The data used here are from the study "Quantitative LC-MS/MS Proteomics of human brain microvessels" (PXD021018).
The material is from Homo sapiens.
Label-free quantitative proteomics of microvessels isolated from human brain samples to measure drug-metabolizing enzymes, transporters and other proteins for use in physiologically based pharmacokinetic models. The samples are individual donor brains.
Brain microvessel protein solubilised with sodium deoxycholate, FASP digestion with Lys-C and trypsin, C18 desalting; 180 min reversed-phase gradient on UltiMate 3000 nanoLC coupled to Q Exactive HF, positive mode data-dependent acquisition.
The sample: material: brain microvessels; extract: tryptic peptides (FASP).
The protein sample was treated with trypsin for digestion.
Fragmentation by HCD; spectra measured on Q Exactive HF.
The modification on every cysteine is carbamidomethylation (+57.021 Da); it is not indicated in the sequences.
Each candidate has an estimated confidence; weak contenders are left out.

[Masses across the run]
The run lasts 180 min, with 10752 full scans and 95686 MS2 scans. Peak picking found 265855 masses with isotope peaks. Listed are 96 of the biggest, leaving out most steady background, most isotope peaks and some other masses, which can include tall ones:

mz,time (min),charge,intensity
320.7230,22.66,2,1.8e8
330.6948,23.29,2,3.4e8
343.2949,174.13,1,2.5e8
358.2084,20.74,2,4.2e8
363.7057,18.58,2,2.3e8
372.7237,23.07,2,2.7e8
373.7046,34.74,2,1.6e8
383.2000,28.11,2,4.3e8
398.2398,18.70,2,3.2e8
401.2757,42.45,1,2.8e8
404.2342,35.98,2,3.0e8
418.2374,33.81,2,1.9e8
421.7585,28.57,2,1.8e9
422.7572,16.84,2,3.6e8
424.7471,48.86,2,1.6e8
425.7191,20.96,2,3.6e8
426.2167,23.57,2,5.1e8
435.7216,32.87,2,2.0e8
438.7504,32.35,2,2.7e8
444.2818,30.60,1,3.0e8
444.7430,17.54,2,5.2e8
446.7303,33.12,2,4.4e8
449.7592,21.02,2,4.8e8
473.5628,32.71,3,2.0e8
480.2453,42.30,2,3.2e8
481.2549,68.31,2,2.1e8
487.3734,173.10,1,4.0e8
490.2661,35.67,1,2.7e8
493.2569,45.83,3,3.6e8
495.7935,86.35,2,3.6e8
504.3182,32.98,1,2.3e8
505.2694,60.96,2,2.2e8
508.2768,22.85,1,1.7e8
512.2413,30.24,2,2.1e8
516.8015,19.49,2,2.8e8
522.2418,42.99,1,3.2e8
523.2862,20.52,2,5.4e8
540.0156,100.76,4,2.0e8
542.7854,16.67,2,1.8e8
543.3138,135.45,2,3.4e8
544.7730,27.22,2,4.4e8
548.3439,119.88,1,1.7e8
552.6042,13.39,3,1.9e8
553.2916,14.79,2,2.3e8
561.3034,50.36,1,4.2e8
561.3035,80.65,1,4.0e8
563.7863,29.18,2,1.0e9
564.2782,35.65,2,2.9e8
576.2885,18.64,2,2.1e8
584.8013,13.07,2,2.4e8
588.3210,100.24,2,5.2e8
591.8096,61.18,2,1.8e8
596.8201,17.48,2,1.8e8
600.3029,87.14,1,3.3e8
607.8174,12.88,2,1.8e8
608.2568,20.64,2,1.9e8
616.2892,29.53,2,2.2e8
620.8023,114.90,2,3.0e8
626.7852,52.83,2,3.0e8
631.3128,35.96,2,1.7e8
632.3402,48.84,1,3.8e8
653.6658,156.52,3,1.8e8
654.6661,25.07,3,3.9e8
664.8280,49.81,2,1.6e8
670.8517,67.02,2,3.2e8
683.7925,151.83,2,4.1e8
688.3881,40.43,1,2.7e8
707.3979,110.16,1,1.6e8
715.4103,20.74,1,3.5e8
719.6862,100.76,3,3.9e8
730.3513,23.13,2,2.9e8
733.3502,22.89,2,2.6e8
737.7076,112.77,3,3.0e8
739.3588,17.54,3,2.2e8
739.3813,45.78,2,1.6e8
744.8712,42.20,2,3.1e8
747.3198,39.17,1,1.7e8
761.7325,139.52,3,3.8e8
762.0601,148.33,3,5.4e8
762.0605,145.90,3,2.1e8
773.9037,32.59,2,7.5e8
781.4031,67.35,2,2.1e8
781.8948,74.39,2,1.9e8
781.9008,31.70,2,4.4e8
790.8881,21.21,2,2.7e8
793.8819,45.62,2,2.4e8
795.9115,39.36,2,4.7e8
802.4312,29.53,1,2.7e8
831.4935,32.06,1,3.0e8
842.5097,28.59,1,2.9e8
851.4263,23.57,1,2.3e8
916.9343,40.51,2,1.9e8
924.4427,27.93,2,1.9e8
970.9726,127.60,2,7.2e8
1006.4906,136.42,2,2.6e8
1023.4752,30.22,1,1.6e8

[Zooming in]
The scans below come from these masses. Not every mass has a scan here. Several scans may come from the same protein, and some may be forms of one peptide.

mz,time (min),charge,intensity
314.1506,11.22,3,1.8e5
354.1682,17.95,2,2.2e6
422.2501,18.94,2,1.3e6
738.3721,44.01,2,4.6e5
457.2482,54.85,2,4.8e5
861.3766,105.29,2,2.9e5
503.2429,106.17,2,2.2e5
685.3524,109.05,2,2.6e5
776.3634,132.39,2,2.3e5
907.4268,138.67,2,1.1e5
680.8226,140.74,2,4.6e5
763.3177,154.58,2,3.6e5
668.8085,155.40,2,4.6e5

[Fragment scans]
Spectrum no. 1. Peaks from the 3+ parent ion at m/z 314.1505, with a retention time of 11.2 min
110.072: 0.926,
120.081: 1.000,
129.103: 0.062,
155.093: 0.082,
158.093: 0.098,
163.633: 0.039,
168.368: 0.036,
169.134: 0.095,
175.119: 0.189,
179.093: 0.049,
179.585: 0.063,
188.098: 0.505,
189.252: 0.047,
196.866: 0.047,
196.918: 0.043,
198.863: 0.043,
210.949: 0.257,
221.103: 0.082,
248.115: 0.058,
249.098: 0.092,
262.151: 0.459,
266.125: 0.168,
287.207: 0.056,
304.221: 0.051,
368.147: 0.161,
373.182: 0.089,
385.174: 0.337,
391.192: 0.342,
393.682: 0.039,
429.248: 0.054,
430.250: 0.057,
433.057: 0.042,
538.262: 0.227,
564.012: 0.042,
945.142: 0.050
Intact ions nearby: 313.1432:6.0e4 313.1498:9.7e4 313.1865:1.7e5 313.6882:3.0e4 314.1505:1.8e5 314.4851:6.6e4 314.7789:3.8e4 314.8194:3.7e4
Candidate: HQHFESR (prob. 0.99)
Source protein: Unconventional myosin-Ib (MYO1B, O43795)
What each peak is:
110.072: 0.926 imm. H,
120.081: 1.000 imm. F,
129.103: 0.062 unknown,
155.093: 0.082 unknown,
158.093: 0.098 y1-NH3,
163.633: 0.039 unknown,
168.368: 0.036 unknown,
169.134: 0.095 unknown,
175.119: 0.189 y1,
179.093: 0.049 unknown,
179.585: 0.063 unknown,
188.098: 0.505 unknown,
189.252: 0.047 unknown,
196.866: 0.047 unknown,
196.918: 0.043 unknown,
198.863: 0.043 unknown,
210.949: 0.257 unknown,
221.103: 0.082 unknown,
248.115: 0.058 b2-H2O,
249.098: 0.092 b2-NH3,
262.151: 0.459 y2,
266.125: 0.168 b2,
287.207: 0.056 unknown,
304.221: 0.051 unknown,
368.147: 0.161 unknown,
373.182: 0.089 y3-H2O,
385.174: 0.337 b3-H2O,
391.192: 0.342 y3,
393.682: 0.039 y6-NH3++,
429.248: 0.054 unknown,
430.250: 0.057 unknown,
433.057: 0.042 unknown,
538.262: 0.227 y4,
564.012: 0.042 unknown,
945.142: 0.050 unknown

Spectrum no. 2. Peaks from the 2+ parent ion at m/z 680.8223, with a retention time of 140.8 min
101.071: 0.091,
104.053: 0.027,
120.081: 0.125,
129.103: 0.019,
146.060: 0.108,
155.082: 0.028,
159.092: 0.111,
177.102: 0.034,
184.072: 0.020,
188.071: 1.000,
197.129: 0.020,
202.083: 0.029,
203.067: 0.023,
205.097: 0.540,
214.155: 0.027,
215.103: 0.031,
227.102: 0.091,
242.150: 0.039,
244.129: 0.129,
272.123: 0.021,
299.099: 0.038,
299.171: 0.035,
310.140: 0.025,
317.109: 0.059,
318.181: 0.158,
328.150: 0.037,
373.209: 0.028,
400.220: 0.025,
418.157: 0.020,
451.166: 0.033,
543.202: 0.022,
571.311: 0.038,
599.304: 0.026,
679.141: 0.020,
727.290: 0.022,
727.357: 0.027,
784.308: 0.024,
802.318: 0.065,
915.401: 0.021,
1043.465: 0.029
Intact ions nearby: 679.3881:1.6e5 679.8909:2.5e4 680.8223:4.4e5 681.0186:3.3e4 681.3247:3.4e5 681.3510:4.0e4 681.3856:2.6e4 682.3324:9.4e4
Candidate: GGSDPETTGIQIW (prob. 0.99)
Source protein: Atlastin-3 (ATL3, Q6DD88)
What each peak is:
101.071: 0.091 imm. Q,
104.053: 0.027 unknown,
120.081: 0.125 unknown,
129.103: 0.019 unknown,
146.060: 0.108 unknown,
155.082: 0.028 unknown,
159.092: 0.111 imm. W,
177.102: 0.034 unknown,
184.072: 0.020 b3-H2O,
188.071: 1.000 unknown,
197.129: 0.020 unknown,
202.083: 0.029 b3,
203.067: 0.023 unknown,
205.097: 0.540 y1,
214.155: 0.027 unknown,
215.103: 0.031 unknown,
227.102: 0.091 unknown,
242.150: 0.039 unknown,
244.129: 0.129 unknown,
272.123: 0.021 unknown,
299.099: 0.038 b4-H2O,
299.171: 0.035 internal GIQ,
310.140: 0.025 internal PET-H2O,
317.109: 0.059 b4,
318.181: 0.158 y2,
328.150: 0.037 internal PET,
373.209: 0.028 internal TTGI,
400.220: 0.025 internal TGIQ,
418.157: 0.020 unknown,
451.166: 0.033 unknown,
543.202: 0.022 b6,
571.311: 0.038 unknown,
599.304: 0.026 internal PETTGI,
679.141: 0.020 unknown,
727.290: 0.022 b8-H2O,
727.357: 0.027 unknown,
784.308: 0.024 b9-H2O,
802.318: 0.065 b9,
915.401: 0.021 b10,
1043.465: 0.029 b11

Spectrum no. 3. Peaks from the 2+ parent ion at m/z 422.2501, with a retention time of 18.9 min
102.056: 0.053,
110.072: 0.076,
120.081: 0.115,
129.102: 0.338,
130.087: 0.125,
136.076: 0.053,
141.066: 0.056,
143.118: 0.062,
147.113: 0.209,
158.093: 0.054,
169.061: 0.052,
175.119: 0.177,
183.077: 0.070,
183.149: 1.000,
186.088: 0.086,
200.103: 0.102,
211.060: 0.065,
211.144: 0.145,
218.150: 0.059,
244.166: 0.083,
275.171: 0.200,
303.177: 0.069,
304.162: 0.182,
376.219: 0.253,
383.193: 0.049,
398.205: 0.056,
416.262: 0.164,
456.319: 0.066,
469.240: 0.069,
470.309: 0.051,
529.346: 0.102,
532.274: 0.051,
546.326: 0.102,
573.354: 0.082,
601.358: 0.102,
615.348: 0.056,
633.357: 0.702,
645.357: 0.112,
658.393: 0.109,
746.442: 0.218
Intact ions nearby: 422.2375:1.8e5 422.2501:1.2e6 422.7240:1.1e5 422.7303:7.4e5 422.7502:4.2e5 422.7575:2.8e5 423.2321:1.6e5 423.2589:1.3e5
Candidate: PISGLTGAK (prob. 0.99)
Source protein: Four and a half LIM domains protein 5 (FHL5, Q5TD97)
What each peak is:
102.056: 0.053 unknown,
110.072: 0.076 unknown,
120.081: 0.115 unknown,
129.102: 0.338 y1-H2O,
130.087: 0.125 y1-NH3,
136.076: 0.053 unknown,
141.066: 0.056 unknown,
143.118: 0.062 unknown,
147.113: 0.209 y1,
158.093: 0.054 unknown,
169.061: 0.052 unknown,
175.119: 0.177 unknown,
183.077: 0.070 unknown,
183.149: 1.000 a2,
186.088: 0.086 unknown,
200.103: 0.102 unknown,
211.060: 0.065 unknown,
211.144: 0.145 b2,
218.150: 0.059 y2,
244.166: 0.083 unknown,
275.171: 0.200 y3,
303.177: 0.069 unknown,
304.162: 0.182 unknown,
376.219: 0.253 y4,
383.193: 0.049 unknown,
398.205: 0.056 unknown,
416.262: 0.164 unknown,
456.319: 0.066 unknown,
469.240: 0.069 unknown,
470.309: 0.051 unknown,
529.346: 0.102 unknown,
532.274: 0.051 unknown,
546.326: 0.102 y6,
573.354: 0.082 unknown,
601.358: 0.102 unknown,
615.348: 0.056 y7-H2O,
633.357: 0.702 y7,
645.357: 0.112 unknown,
658.393: 0.109 unknown,
746.442: 0.218 y8

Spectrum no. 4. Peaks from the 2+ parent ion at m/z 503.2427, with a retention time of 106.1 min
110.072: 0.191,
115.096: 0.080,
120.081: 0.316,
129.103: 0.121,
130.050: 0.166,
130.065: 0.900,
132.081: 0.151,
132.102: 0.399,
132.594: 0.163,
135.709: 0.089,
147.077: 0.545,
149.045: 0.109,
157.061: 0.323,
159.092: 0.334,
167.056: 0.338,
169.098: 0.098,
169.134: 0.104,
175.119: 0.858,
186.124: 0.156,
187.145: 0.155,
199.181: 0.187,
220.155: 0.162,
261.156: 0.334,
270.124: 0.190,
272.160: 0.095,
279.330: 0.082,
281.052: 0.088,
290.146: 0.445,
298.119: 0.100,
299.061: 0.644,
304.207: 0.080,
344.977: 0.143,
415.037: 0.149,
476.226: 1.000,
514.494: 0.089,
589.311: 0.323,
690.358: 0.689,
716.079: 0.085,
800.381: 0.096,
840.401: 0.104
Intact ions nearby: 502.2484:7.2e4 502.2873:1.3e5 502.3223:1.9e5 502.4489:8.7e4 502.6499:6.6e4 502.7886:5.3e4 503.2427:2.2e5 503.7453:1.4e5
Candidate: EWTLWDR (prob. 0.99)
Source protein: Ubiquitin-like modifier-activating enzyme 1 (UBA1, P22314)
What each peak is:
110.072: 0.191 unknown,
115.096: 0.080 unknown,
120.081: 0.316 unknown,
129.103: 0.121 unknown,
130.050: 0.166 unknown,
130.065: 0.900 unknown,
132.081: 0.151 unknown,
132.102: 0.399 unknown,
132.594: 0.163 unknown,
135.709: 0.089 unknown,
147.077: 0.545 unknown,
149.045: 0.109 unknown,
157.061: 0.323 unknown,
159.092: 0.334 imm. W,
167.056: 0.338 unknown,
169.098: 0.098 unknown,
169.134: 0.104 unknown,
175.119: 0.858 y1,
186.124: 0.156 unknown,
187.145: 0.155 unknown,
199.181: 0.187 unknown,
220.155: 0.162 unknown,
261.156: 0.334 unknown,
270.124: 0.190 unknown,
272.160: 0.095 unknown,
279.330: 0.082 unknown,
281.052: 0.088 unknown,
290.146: 0.445 y2,
298.119: 0.100 b2-H2O,
299.061: 0.644 unknown,
304.207: 0.080 unknown,
344.977: 0.143 unknown,
415.037: 0.149 unknown,
476.226: 1.000 y3,
514.494: 0.089 unknown,
589.311: 0.323 y4,
690.358: 0.689 y5,
716.079: 0.085 unknown,
800.381: 0.096 unknown,
840.401: 0.104 unknown

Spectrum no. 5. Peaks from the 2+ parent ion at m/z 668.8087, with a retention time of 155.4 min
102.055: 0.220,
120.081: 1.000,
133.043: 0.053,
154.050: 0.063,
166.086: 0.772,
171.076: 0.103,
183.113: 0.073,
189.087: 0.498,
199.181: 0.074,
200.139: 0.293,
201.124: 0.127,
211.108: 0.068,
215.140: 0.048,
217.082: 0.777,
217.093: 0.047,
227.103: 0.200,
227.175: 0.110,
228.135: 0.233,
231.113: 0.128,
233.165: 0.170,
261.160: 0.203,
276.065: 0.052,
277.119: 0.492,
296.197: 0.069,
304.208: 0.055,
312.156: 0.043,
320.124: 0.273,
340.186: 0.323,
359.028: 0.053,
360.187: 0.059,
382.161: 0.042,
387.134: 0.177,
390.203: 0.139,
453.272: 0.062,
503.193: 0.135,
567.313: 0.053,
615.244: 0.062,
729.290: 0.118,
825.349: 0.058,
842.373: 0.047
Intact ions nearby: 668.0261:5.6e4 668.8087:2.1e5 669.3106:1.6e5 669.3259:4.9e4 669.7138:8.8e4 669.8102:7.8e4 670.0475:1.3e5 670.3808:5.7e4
Candidate: NLDCPELISEF (prob. 0.99)
Source protein: Chromobox protein homolog 5 (CBX5, P45973)
What each peak is:
102.055: 0.220 imm. E,
120.081: 1.000 imm. F,
133.043: 0.053 imm. C(cam),
154.050: 0.063 unknown,
166.086: 0.772 y1,
171.076: 0.103 unknown,
183.113: 0.073 internal IS-H2O,
189.087: 0.498 internal SE-CO,
199.181: 0.074 internal LI-CO,
200.139: 0.293 a2,
201.124: 0.127 internal IS,
211.108: 0.068 b2-NH3,
215.140: 0.048 unknown,
217.082: 0.777 internal SE,
217.093: 0.047 unknown,
227.103: 0.200 internal PE,
227.175: 0.110 internal LI,
228.135: 0.233 b2,
231.113: 0.128 unknown,
233.165: 0.170 unknown,
261.160: 0.203 unknown,
276.065: 0.052 internal DC,
277.119: 0.492 y2-H2O,
296.197: 0.069 unknown,
304.208: 0.055 unknown,
312.156: 0.043 unknown,
320.124: 0.273 unknown,
340.186: 0.323 internal PEL,
359.028: 0.053 unknown,
360.187: 0.059 unknown,
382.161: 0.042 y3,
387.134: 0.177 internal CPE,
390.203: 0.139 unknown,
453.272: 0.062 internal PELI,
503.193: 0.135 b4,
567.313: 0.053 unknown,
615.244: 0.062 unknown,
729.290: 0.118 b6,
825.349: 0.058 b7-NH3,
842.373: 0.047 b7

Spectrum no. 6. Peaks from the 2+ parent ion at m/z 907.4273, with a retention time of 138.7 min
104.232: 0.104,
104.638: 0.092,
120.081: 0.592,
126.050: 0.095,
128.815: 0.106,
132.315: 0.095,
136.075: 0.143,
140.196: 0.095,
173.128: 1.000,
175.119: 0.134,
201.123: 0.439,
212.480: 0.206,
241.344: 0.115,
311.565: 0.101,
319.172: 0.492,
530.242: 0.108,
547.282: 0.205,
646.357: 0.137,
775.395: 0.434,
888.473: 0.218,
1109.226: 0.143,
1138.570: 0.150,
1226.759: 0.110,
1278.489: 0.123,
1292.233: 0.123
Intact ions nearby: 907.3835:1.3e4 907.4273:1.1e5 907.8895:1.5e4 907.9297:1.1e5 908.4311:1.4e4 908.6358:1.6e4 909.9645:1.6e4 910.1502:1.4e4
Candidate: SLGDSTDSYIEVLDGSR (prob. 0.99)
Source protein: Transcription elongation factor SPT6 (SUPT6H, Q7KZ85)
What each peak is:
104.232: 0.104 unknown,
104.638: 0.092 unknown,
120.081: 0.592 unknown,
126.050: 0.095 unknown,
128.815: 0.106 unknown,
132.315: 0.095 unknown,
136.075: 0.143 imm. Y,
140.196: 0.095 unknown,
173.128: 1.000 a2,
175.119: 0.134 y1,
201.123: 0.439 b2,
212.480: 0.206 unknown,
241.344: 0.115 unknown,
311.565: 0.101 unknown,
319.172: 0.492 y3,
530.242: 0.108 unknown,
547.282: 0.205 y5,
646.357: 0.137 y6,
775.395: 0.434 y7,
888.473: 0.218 y8,
1109.226: 0.143 unknown,
1138.570: 0.150 y10,
1226.759: 0.110 unknown,
1278.489: 0.123 unknown,
1292.233: 0.123 unknown

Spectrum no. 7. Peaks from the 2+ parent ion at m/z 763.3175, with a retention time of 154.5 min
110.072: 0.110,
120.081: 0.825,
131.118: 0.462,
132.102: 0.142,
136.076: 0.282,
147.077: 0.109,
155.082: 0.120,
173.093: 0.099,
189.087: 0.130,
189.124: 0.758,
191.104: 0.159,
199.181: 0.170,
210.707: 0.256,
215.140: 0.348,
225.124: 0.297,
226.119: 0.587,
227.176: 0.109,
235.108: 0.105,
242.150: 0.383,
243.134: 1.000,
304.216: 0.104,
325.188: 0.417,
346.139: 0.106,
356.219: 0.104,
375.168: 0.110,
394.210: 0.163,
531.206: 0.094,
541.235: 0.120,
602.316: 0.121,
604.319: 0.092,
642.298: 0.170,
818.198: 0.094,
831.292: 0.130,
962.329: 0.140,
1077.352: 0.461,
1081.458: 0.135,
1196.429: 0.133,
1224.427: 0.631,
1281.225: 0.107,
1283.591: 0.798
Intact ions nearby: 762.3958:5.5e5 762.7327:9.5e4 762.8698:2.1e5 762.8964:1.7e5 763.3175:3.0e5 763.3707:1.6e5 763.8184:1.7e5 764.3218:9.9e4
Candidate: DDDSNFHMDFIVA (prob. 0.85); else something else (prob. 0.15)
Source protein: Ubiquitin-like modifier-activating enzyme 1 (UBA1, P22314)
What each peak is:
110.072: 0.110 imm. H,
120.081: 0.825 imm. F,
131.118: 0.462 unknown,
132.102: 0.142 unknown,
136.076: 0.282 unknown,
147.077: 0.109 unknown,
155.082: 0.120 unknown,
173.093: 0.099 unknown,
189.087: 0.130 unknown,
189.124: 0.758 y2,
191.104: 0.159 unknown,
199.181: 0.170 unknown,
210.707: 0.256 unknown,
215.140: 0.348 unknown,
225.124: 0.297 unknown,
226.119: 0.587 unknown,
227.176: 0.109 unknown,
235.108: 0.105 unknown,
242.150: 0.383 unknown,
243.134: 1.000 unknown,
304.216: 0.104 unknown,
325.188: 0.417 unknown,
346.139: 0.106 unknown,
356.219: 0.104 unknown,
375.168: 0.110 unknown,
394.210: 0.163 unknown,
531.206: 0.094 internal FHMD,
541.235: 0.120 unknown,
602.316: 0.121 unknown,
604.319: 0.092 unknown,
642.298: 0.170 unknown,
818.198: 0.094 unknown,
831.292: 0.130 b7,
962.329: 0.140 b8,
1077.352: 0.461 b9,
1081.458: 0.135 unknown,
1196.429: 0.133 a10,
1224.427: 0.631 b10,
1281.225: 0.107 unknown,
1283.591: 0.798 unknown

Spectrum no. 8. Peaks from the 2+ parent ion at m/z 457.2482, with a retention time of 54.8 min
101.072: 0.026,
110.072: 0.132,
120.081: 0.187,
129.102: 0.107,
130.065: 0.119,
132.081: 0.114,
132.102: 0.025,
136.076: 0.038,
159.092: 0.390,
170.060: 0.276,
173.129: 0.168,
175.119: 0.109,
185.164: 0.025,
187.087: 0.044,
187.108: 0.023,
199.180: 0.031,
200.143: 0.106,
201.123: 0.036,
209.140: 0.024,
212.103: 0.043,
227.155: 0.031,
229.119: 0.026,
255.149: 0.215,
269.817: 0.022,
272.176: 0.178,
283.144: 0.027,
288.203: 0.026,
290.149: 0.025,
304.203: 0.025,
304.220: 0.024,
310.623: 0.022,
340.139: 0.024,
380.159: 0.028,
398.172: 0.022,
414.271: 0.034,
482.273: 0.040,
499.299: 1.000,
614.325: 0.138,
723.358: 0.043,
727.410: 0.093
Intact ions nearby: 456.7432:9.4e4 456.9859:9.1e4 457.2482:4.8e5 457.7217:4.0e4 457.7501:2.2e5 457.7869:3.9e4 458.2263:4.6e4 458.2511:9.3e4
Candidate: WLDPNLR (prob. 0.99)
Source protein: Phosphatidylserine synthase 1 (PTDSS1, P48651)
What each peak is:
101.072: 0.026 unknown,
110.072: 0.132 unknown,
120.081: 0.187 unknown,
129.102: 0.107 unknown,
130.065: 0.119 unknown,
132.081: 0.114 unknown,
132.102: 0.025 unknown,
136.076: 0.038 unknown,
159.092: 0.390 imm. W,
170.060: 0.276 unknown,
173.129: 0.168 unknown,
175.119: 0.109 y1,
185.164: 0.025 unknown,
187.087: 0.044 unknown,
187.108: 0.023 unknown,
199.180: 0.031 unknown,
200.143: 0.106 unknown,
201.123: 0.036 internal LD-CO,
209.140: 0.024 unknown,
212.103: 0.043 internal PN,
227.155: 0.031 unknown,
229.119: 0.026 internal LD,
255.149: 0.215 unknown,
269.817: 0.022 unknown,
272.176: 0.178 a2,
283.144: 0.027 unknown,
288.203: 0.026 y2,
290.149: 0.025 unknown,
304.203: 0.025 unknown,
304.220: 0.024 unknown,
310.623: 0.022 unknown,
340.139: 0.024 unknown,
380.159: 0.028 unknown,
398.172: 0.022 unknown,
414.271: 0.034 unknown,
482.273: 0.040 y4-NH3,
499.299: 1.000 y4,
614.325: 0.138 y5,
723.358: 0.043 unknown,
727.410: 0.093 y6

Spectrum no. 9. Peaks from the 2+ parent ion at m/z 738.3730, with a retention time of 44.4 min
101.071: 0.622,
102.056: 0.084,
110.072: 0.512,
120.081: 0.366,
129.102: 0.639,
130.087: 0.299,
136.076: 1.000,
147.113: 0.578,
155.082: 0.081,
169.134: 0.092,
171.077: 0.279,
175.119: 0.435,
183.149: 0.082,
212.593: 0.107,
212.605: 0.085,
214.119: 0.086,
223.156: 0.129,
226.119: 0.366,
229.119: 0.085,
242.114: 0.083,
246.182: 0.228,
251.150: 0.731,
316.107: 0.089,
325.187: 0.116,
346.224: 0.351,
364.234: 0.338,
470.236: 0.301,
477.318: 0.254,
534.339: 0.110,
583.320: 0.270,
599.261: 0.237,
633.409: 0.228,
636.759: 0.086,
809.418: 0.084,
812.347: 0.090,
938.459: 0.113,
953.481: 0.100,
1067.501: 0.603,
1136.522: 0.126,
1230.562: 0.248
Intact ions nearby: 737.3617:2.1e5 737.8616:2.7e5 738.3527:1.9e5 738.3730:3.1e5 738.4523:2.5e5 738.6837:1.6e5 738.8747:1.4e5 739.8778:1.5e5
Candidate: RTPDLPEEEYVK (prob. 0.99)
Source protein: Telomeric repeat-binding factor 2-interacting protein 1 (TERF2IP, Q9NYB0)
What each peak is:
101.071: 0.622 unknown,
102.056: 0.084 imm. E,
110.072: 0.512 unknown,
120.081: 0.366 unknown,
129.102: 0.639 y1-H2O,
130.087: 0.299 y1-NH3,
136.076: 1.000 imm. Y,
147.113: 0.578 y1,
155.082: 0.081 unknown,
169.134: 0.092 unknown,
171.077: 0.279 unknown,
175.119: 0.435 unknown,
183.149: 0.082 unknown,
212.593: 0.107 unknown,
212.605: 0.085 unknown,
214.119: 0.086 unknown,
223.156: 0.129 unknown,
226.119: 0.366 unknown,
229.119: 0.085 unknown,
242.114: 0.083 unknown,
246.182: 0.228 y2,
251.150: 0.731 unknown,
316.107: 0.089 unknown,
325.187: 0.116 unknown,
346.224: 0.351 unknown,
364.234: 0.338 unknown,
470.236: 0.301 b4,
477.318: 0.254 unknown,
534.339: 0.110 unknown,
583.320: 0.270 b5,
599.261: 0.237 unknown,
633.409: 0.228 unknown,
636.759: 0.086 unknown,
809.418: 0.084 b7,
812.347: 0.090 unknown,
938.459: 0.113 b8,
953.481: 0.100 unknown,
1067.501: 0.603 b9,
1136.522: 0.126 unknown,
1230.562: 0.248 b10

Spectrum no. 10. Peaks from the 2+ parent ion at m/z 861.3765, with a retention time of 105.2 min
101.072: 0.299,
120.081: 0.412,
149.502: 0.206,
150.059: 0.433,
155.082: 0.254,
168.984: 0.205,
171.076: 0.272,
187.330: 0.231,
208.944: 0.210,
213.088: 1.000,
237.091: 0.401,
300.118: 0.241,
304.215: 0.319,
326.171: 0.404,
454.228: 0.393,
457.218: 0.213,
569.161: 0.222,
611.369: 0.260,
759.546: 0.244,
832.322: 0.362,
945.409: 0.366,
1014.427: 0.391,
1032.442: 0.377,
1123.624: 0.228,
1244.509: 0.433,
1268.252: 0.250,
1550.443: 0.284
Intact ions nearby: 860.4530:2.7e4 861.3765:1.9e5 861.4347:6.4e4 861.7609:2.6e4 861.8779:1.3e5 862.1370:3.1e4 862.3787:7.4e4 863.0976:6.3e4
Candidate: IFCCHGGLSPDLQSM (prob. 0.90)
Source protein: Serine/threonine-protein phosphatase PP1-alpha catalytic subunit (PPP1CA, P62136) (or a close relative)
What each peak is:
101.072: 0.299 imm. Q,
120.081: 0.412 imm. F,
149.502: 0.206 unknown,
150.059: 0.433 y1,
155.082: 0.254 unknown,
168.984: 0.205 unknown,
171.076: 0.272 unknown,
187.330: 0.231 unknown,
208.944: 0.210 unknown,
213.088: 1.000 unknown,
237.091: 0.401 y2,
300.118: 0.241 internal SPD,
304.215: 0.319 unknown,
326.171: 0.404 internal PDL,
454.228: 0.393 internal PDLQ,
457.218: 0.213 unknown,
569.161: 0.222 unknown,
611.369: 0.260 unknown,
759.546: 0.244 unknown,
832.322: 0.362 b7,
945.409: 0.366 b8,
1014.427: 0.391 b9-H2O,
1032.442: 0.377 b9,
1123.624: 0.228 unknown,
1244.509: 0.433 unknown,
1268.252: 0.250 unknown,
1550.443: 0.284 unknown

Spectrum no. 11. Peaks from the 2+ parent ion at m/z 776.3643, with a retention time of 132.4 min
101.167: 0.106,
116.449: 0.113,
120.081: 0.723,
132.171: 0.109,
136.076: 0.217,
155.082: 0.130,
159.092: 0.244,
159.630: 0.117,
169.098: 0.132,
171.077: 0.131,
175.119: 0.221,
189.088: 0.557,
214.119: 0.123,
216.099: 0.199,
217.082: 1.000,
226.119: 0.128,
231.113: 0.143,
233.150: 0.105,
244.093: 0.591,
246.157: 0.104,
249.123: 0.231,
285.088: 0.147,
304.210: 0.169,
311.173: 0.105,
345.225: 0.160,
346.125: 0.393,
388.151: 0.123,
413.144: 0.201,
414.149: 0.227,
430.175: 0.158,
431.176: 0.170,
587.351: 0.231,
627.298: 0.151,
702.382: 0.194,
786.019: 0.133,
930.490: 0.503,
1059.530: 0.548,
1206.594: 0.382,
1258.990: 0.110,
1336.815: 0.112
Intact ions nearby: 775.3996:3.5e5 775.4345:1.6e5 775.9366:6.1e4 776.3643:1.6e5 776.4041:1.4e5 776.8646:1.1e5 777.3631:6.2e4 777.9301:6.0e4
Candidate: SEEFEDLDEIVAR (prob. 0.99)
Source protein: Transcription elongation factor SPT6 (SUPT6H, Q7KZ85)
What each peak is:
101.167: 0.106 unknown,
116.449: 0.113 unknown,
120.081: 0.723 imm. F,
132.171: 0.109 unknown,
136.076: 0.217 unknown,
155.082: 0.130 unknown,
159.092: 0.244 unknown,
159.630: 0.117 unknown,
169.098: 0.132 unknown,
171.077: 0.131 unknown,
175.119: 0.221 y1,
189.088: 0.557 a2,
214.119: 0.123 unknown,
216.099: 0.199 unknown,
217.082: 1.000 b2,
226.119: 0.128 unknown,
231.113: 0.143 unknown,
233.150: 0.105 unknown,
244.093: 0.591 unknown,
246.157: 0.104 y2,
249.123: 0.231 unknown,
285.088: 0.147 unknown,
304.210: 0.169 unknown,
311.173: 0.105 unknown,
345.225: 0.160 y3,
346.125: 0.393 b3,
388.151: 0.123 unknown,
413.144: 0.201 unknown,
414.149: 0.227 unknown,
430.175: 0.158 unknown,
431.176: 0.170 unknown,
587.351: 0.231 y5,
627.298: 0.151 unknown,
702.382: 0.194 y6,
786.019: 0.133 unknown,
930.490: 0.503 y8,
1059.530: 0.548 y9,
1206.594: 0.382 y10,
1258.990: 0.110 unknown,
1336.815: 0.112 unknown

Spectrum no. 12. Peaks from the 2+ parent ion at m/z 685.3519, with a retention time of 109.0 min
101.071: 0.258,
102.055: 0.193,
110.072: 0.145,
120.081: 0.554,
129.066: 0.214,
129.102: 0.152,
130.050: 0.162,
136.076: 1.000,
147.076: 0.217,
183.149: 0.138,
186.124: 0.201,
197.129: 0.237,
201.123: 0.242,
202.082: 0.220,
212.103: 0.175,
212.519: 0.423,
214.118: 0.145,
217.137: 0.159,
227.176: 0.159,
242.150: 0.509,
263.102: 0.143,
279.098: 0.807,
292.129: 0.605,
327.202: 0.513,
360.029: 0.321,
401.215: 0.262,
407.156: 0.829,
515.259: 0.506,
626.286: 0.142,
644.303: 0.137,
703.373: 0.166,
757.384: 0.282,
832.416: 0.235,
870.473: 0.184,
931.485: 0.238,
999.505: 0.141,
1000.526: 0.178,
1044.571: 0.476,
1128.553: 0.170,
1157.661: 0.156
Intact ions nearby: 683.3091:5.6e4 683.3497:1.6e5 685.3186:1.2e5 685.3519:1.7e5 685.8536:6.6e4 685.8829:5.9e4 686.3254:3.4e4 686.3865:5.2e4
Candidate: GALEEILENPER (prob. 0.99)
Source protein: Transcription elongation factor SPT6 (SUPT6H, Q7KZ85)
What each peak is:
101.071: 0.258 a2,
102.055: 0.193 imm. E,
110.072: 0.145 unknown,
120.081: 0.554 unknown,
129.066: 0.214 b2,
129.102: 0.152 unknown,
130.050: 0.162 unknown,
136.076: 1.000 unknown,
147.076: 0.217 unknown,
183.149: 0.138 unknown,
186.124: 0.201 unknown,
197.129: 0.237 unknown,
201.123: 0.242 unknown,
202.082: 0.220 unknown,
212.103: 0.175 unknown,
212.519: 0.423 unknown,
214.118: 0.145 unknown,
217.137: 0.159 unknown,
227.176: 0.159 unknown,
242.150: 0.509 b3,
263.102: 0.143 unknown,
279.098: 0.807 unknown,
292.129: 0.605 unknown,
327.202: 0.513 unknown,
360.029: 0.321 unknown,
401.215: 0.262 y3,
407.156: 0.829 unknown,
515.259: 0.506 y4,
626.286: 0.142 y5-H2O,
644.303: 0.137 y5,
703.373: 0.166 unknown,
757.384: 0.282 y6,
832.416: 0.235 unknown,
870.473: 0.184 y7,
931.485: 0.238 unknown,
999.505: 0.141 y8,
1000.526: 0.178 unknown,
1044.571: 0.476 unknown,
1128.553: 0.170 y9,
1157.661: 0.156 unknown

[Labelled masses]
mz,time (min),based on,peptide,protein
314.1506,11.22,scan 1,HQHFESR,MYO1B
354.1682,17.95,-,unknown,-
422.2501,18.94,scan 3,PISGLTGAK,FHL5
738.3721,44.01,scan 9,RTPDLPEEEYVK,TERF2IP
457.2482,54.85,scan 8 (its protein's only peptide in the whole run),WLDPNLR,PTDSS1 (rests on one peptide)
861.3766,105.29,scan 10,IFCCHGGLSPDLQSM,PPP1CA (or a close relative)
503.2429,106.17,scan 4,EWTLWDR,UBA1
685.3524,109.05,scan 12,GALEEILENPER,SUPT6H
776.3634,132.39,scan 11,SEEFEDLDEIVAR,SUPT6H
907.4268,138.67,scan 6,SLGDSTDSYIEVLDGSR,SUPT6H
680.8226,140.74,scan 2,GGSDPETTGIQIW,ATL3
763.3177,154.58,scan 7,DDDSNFHMDFIVA,UBA1
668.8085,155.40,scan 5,NLDCPELISEF,CBX5

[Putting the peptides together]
- Scans 4 and 7: 2 peptides of Ubiquitin-like modifier-activating enzyme 1 (UBA1, P22314). These scans cover residues 852-864 and 951-957 of its 1058 residues.
- Scans 6, 11 and 12: 3 peptides of Transcription elongation factor SPT6 (SUPT6H, Q7KZ85). These scans cover residues 1041-1057, 1087-1098 and 1402-1414 of its 1726 residues.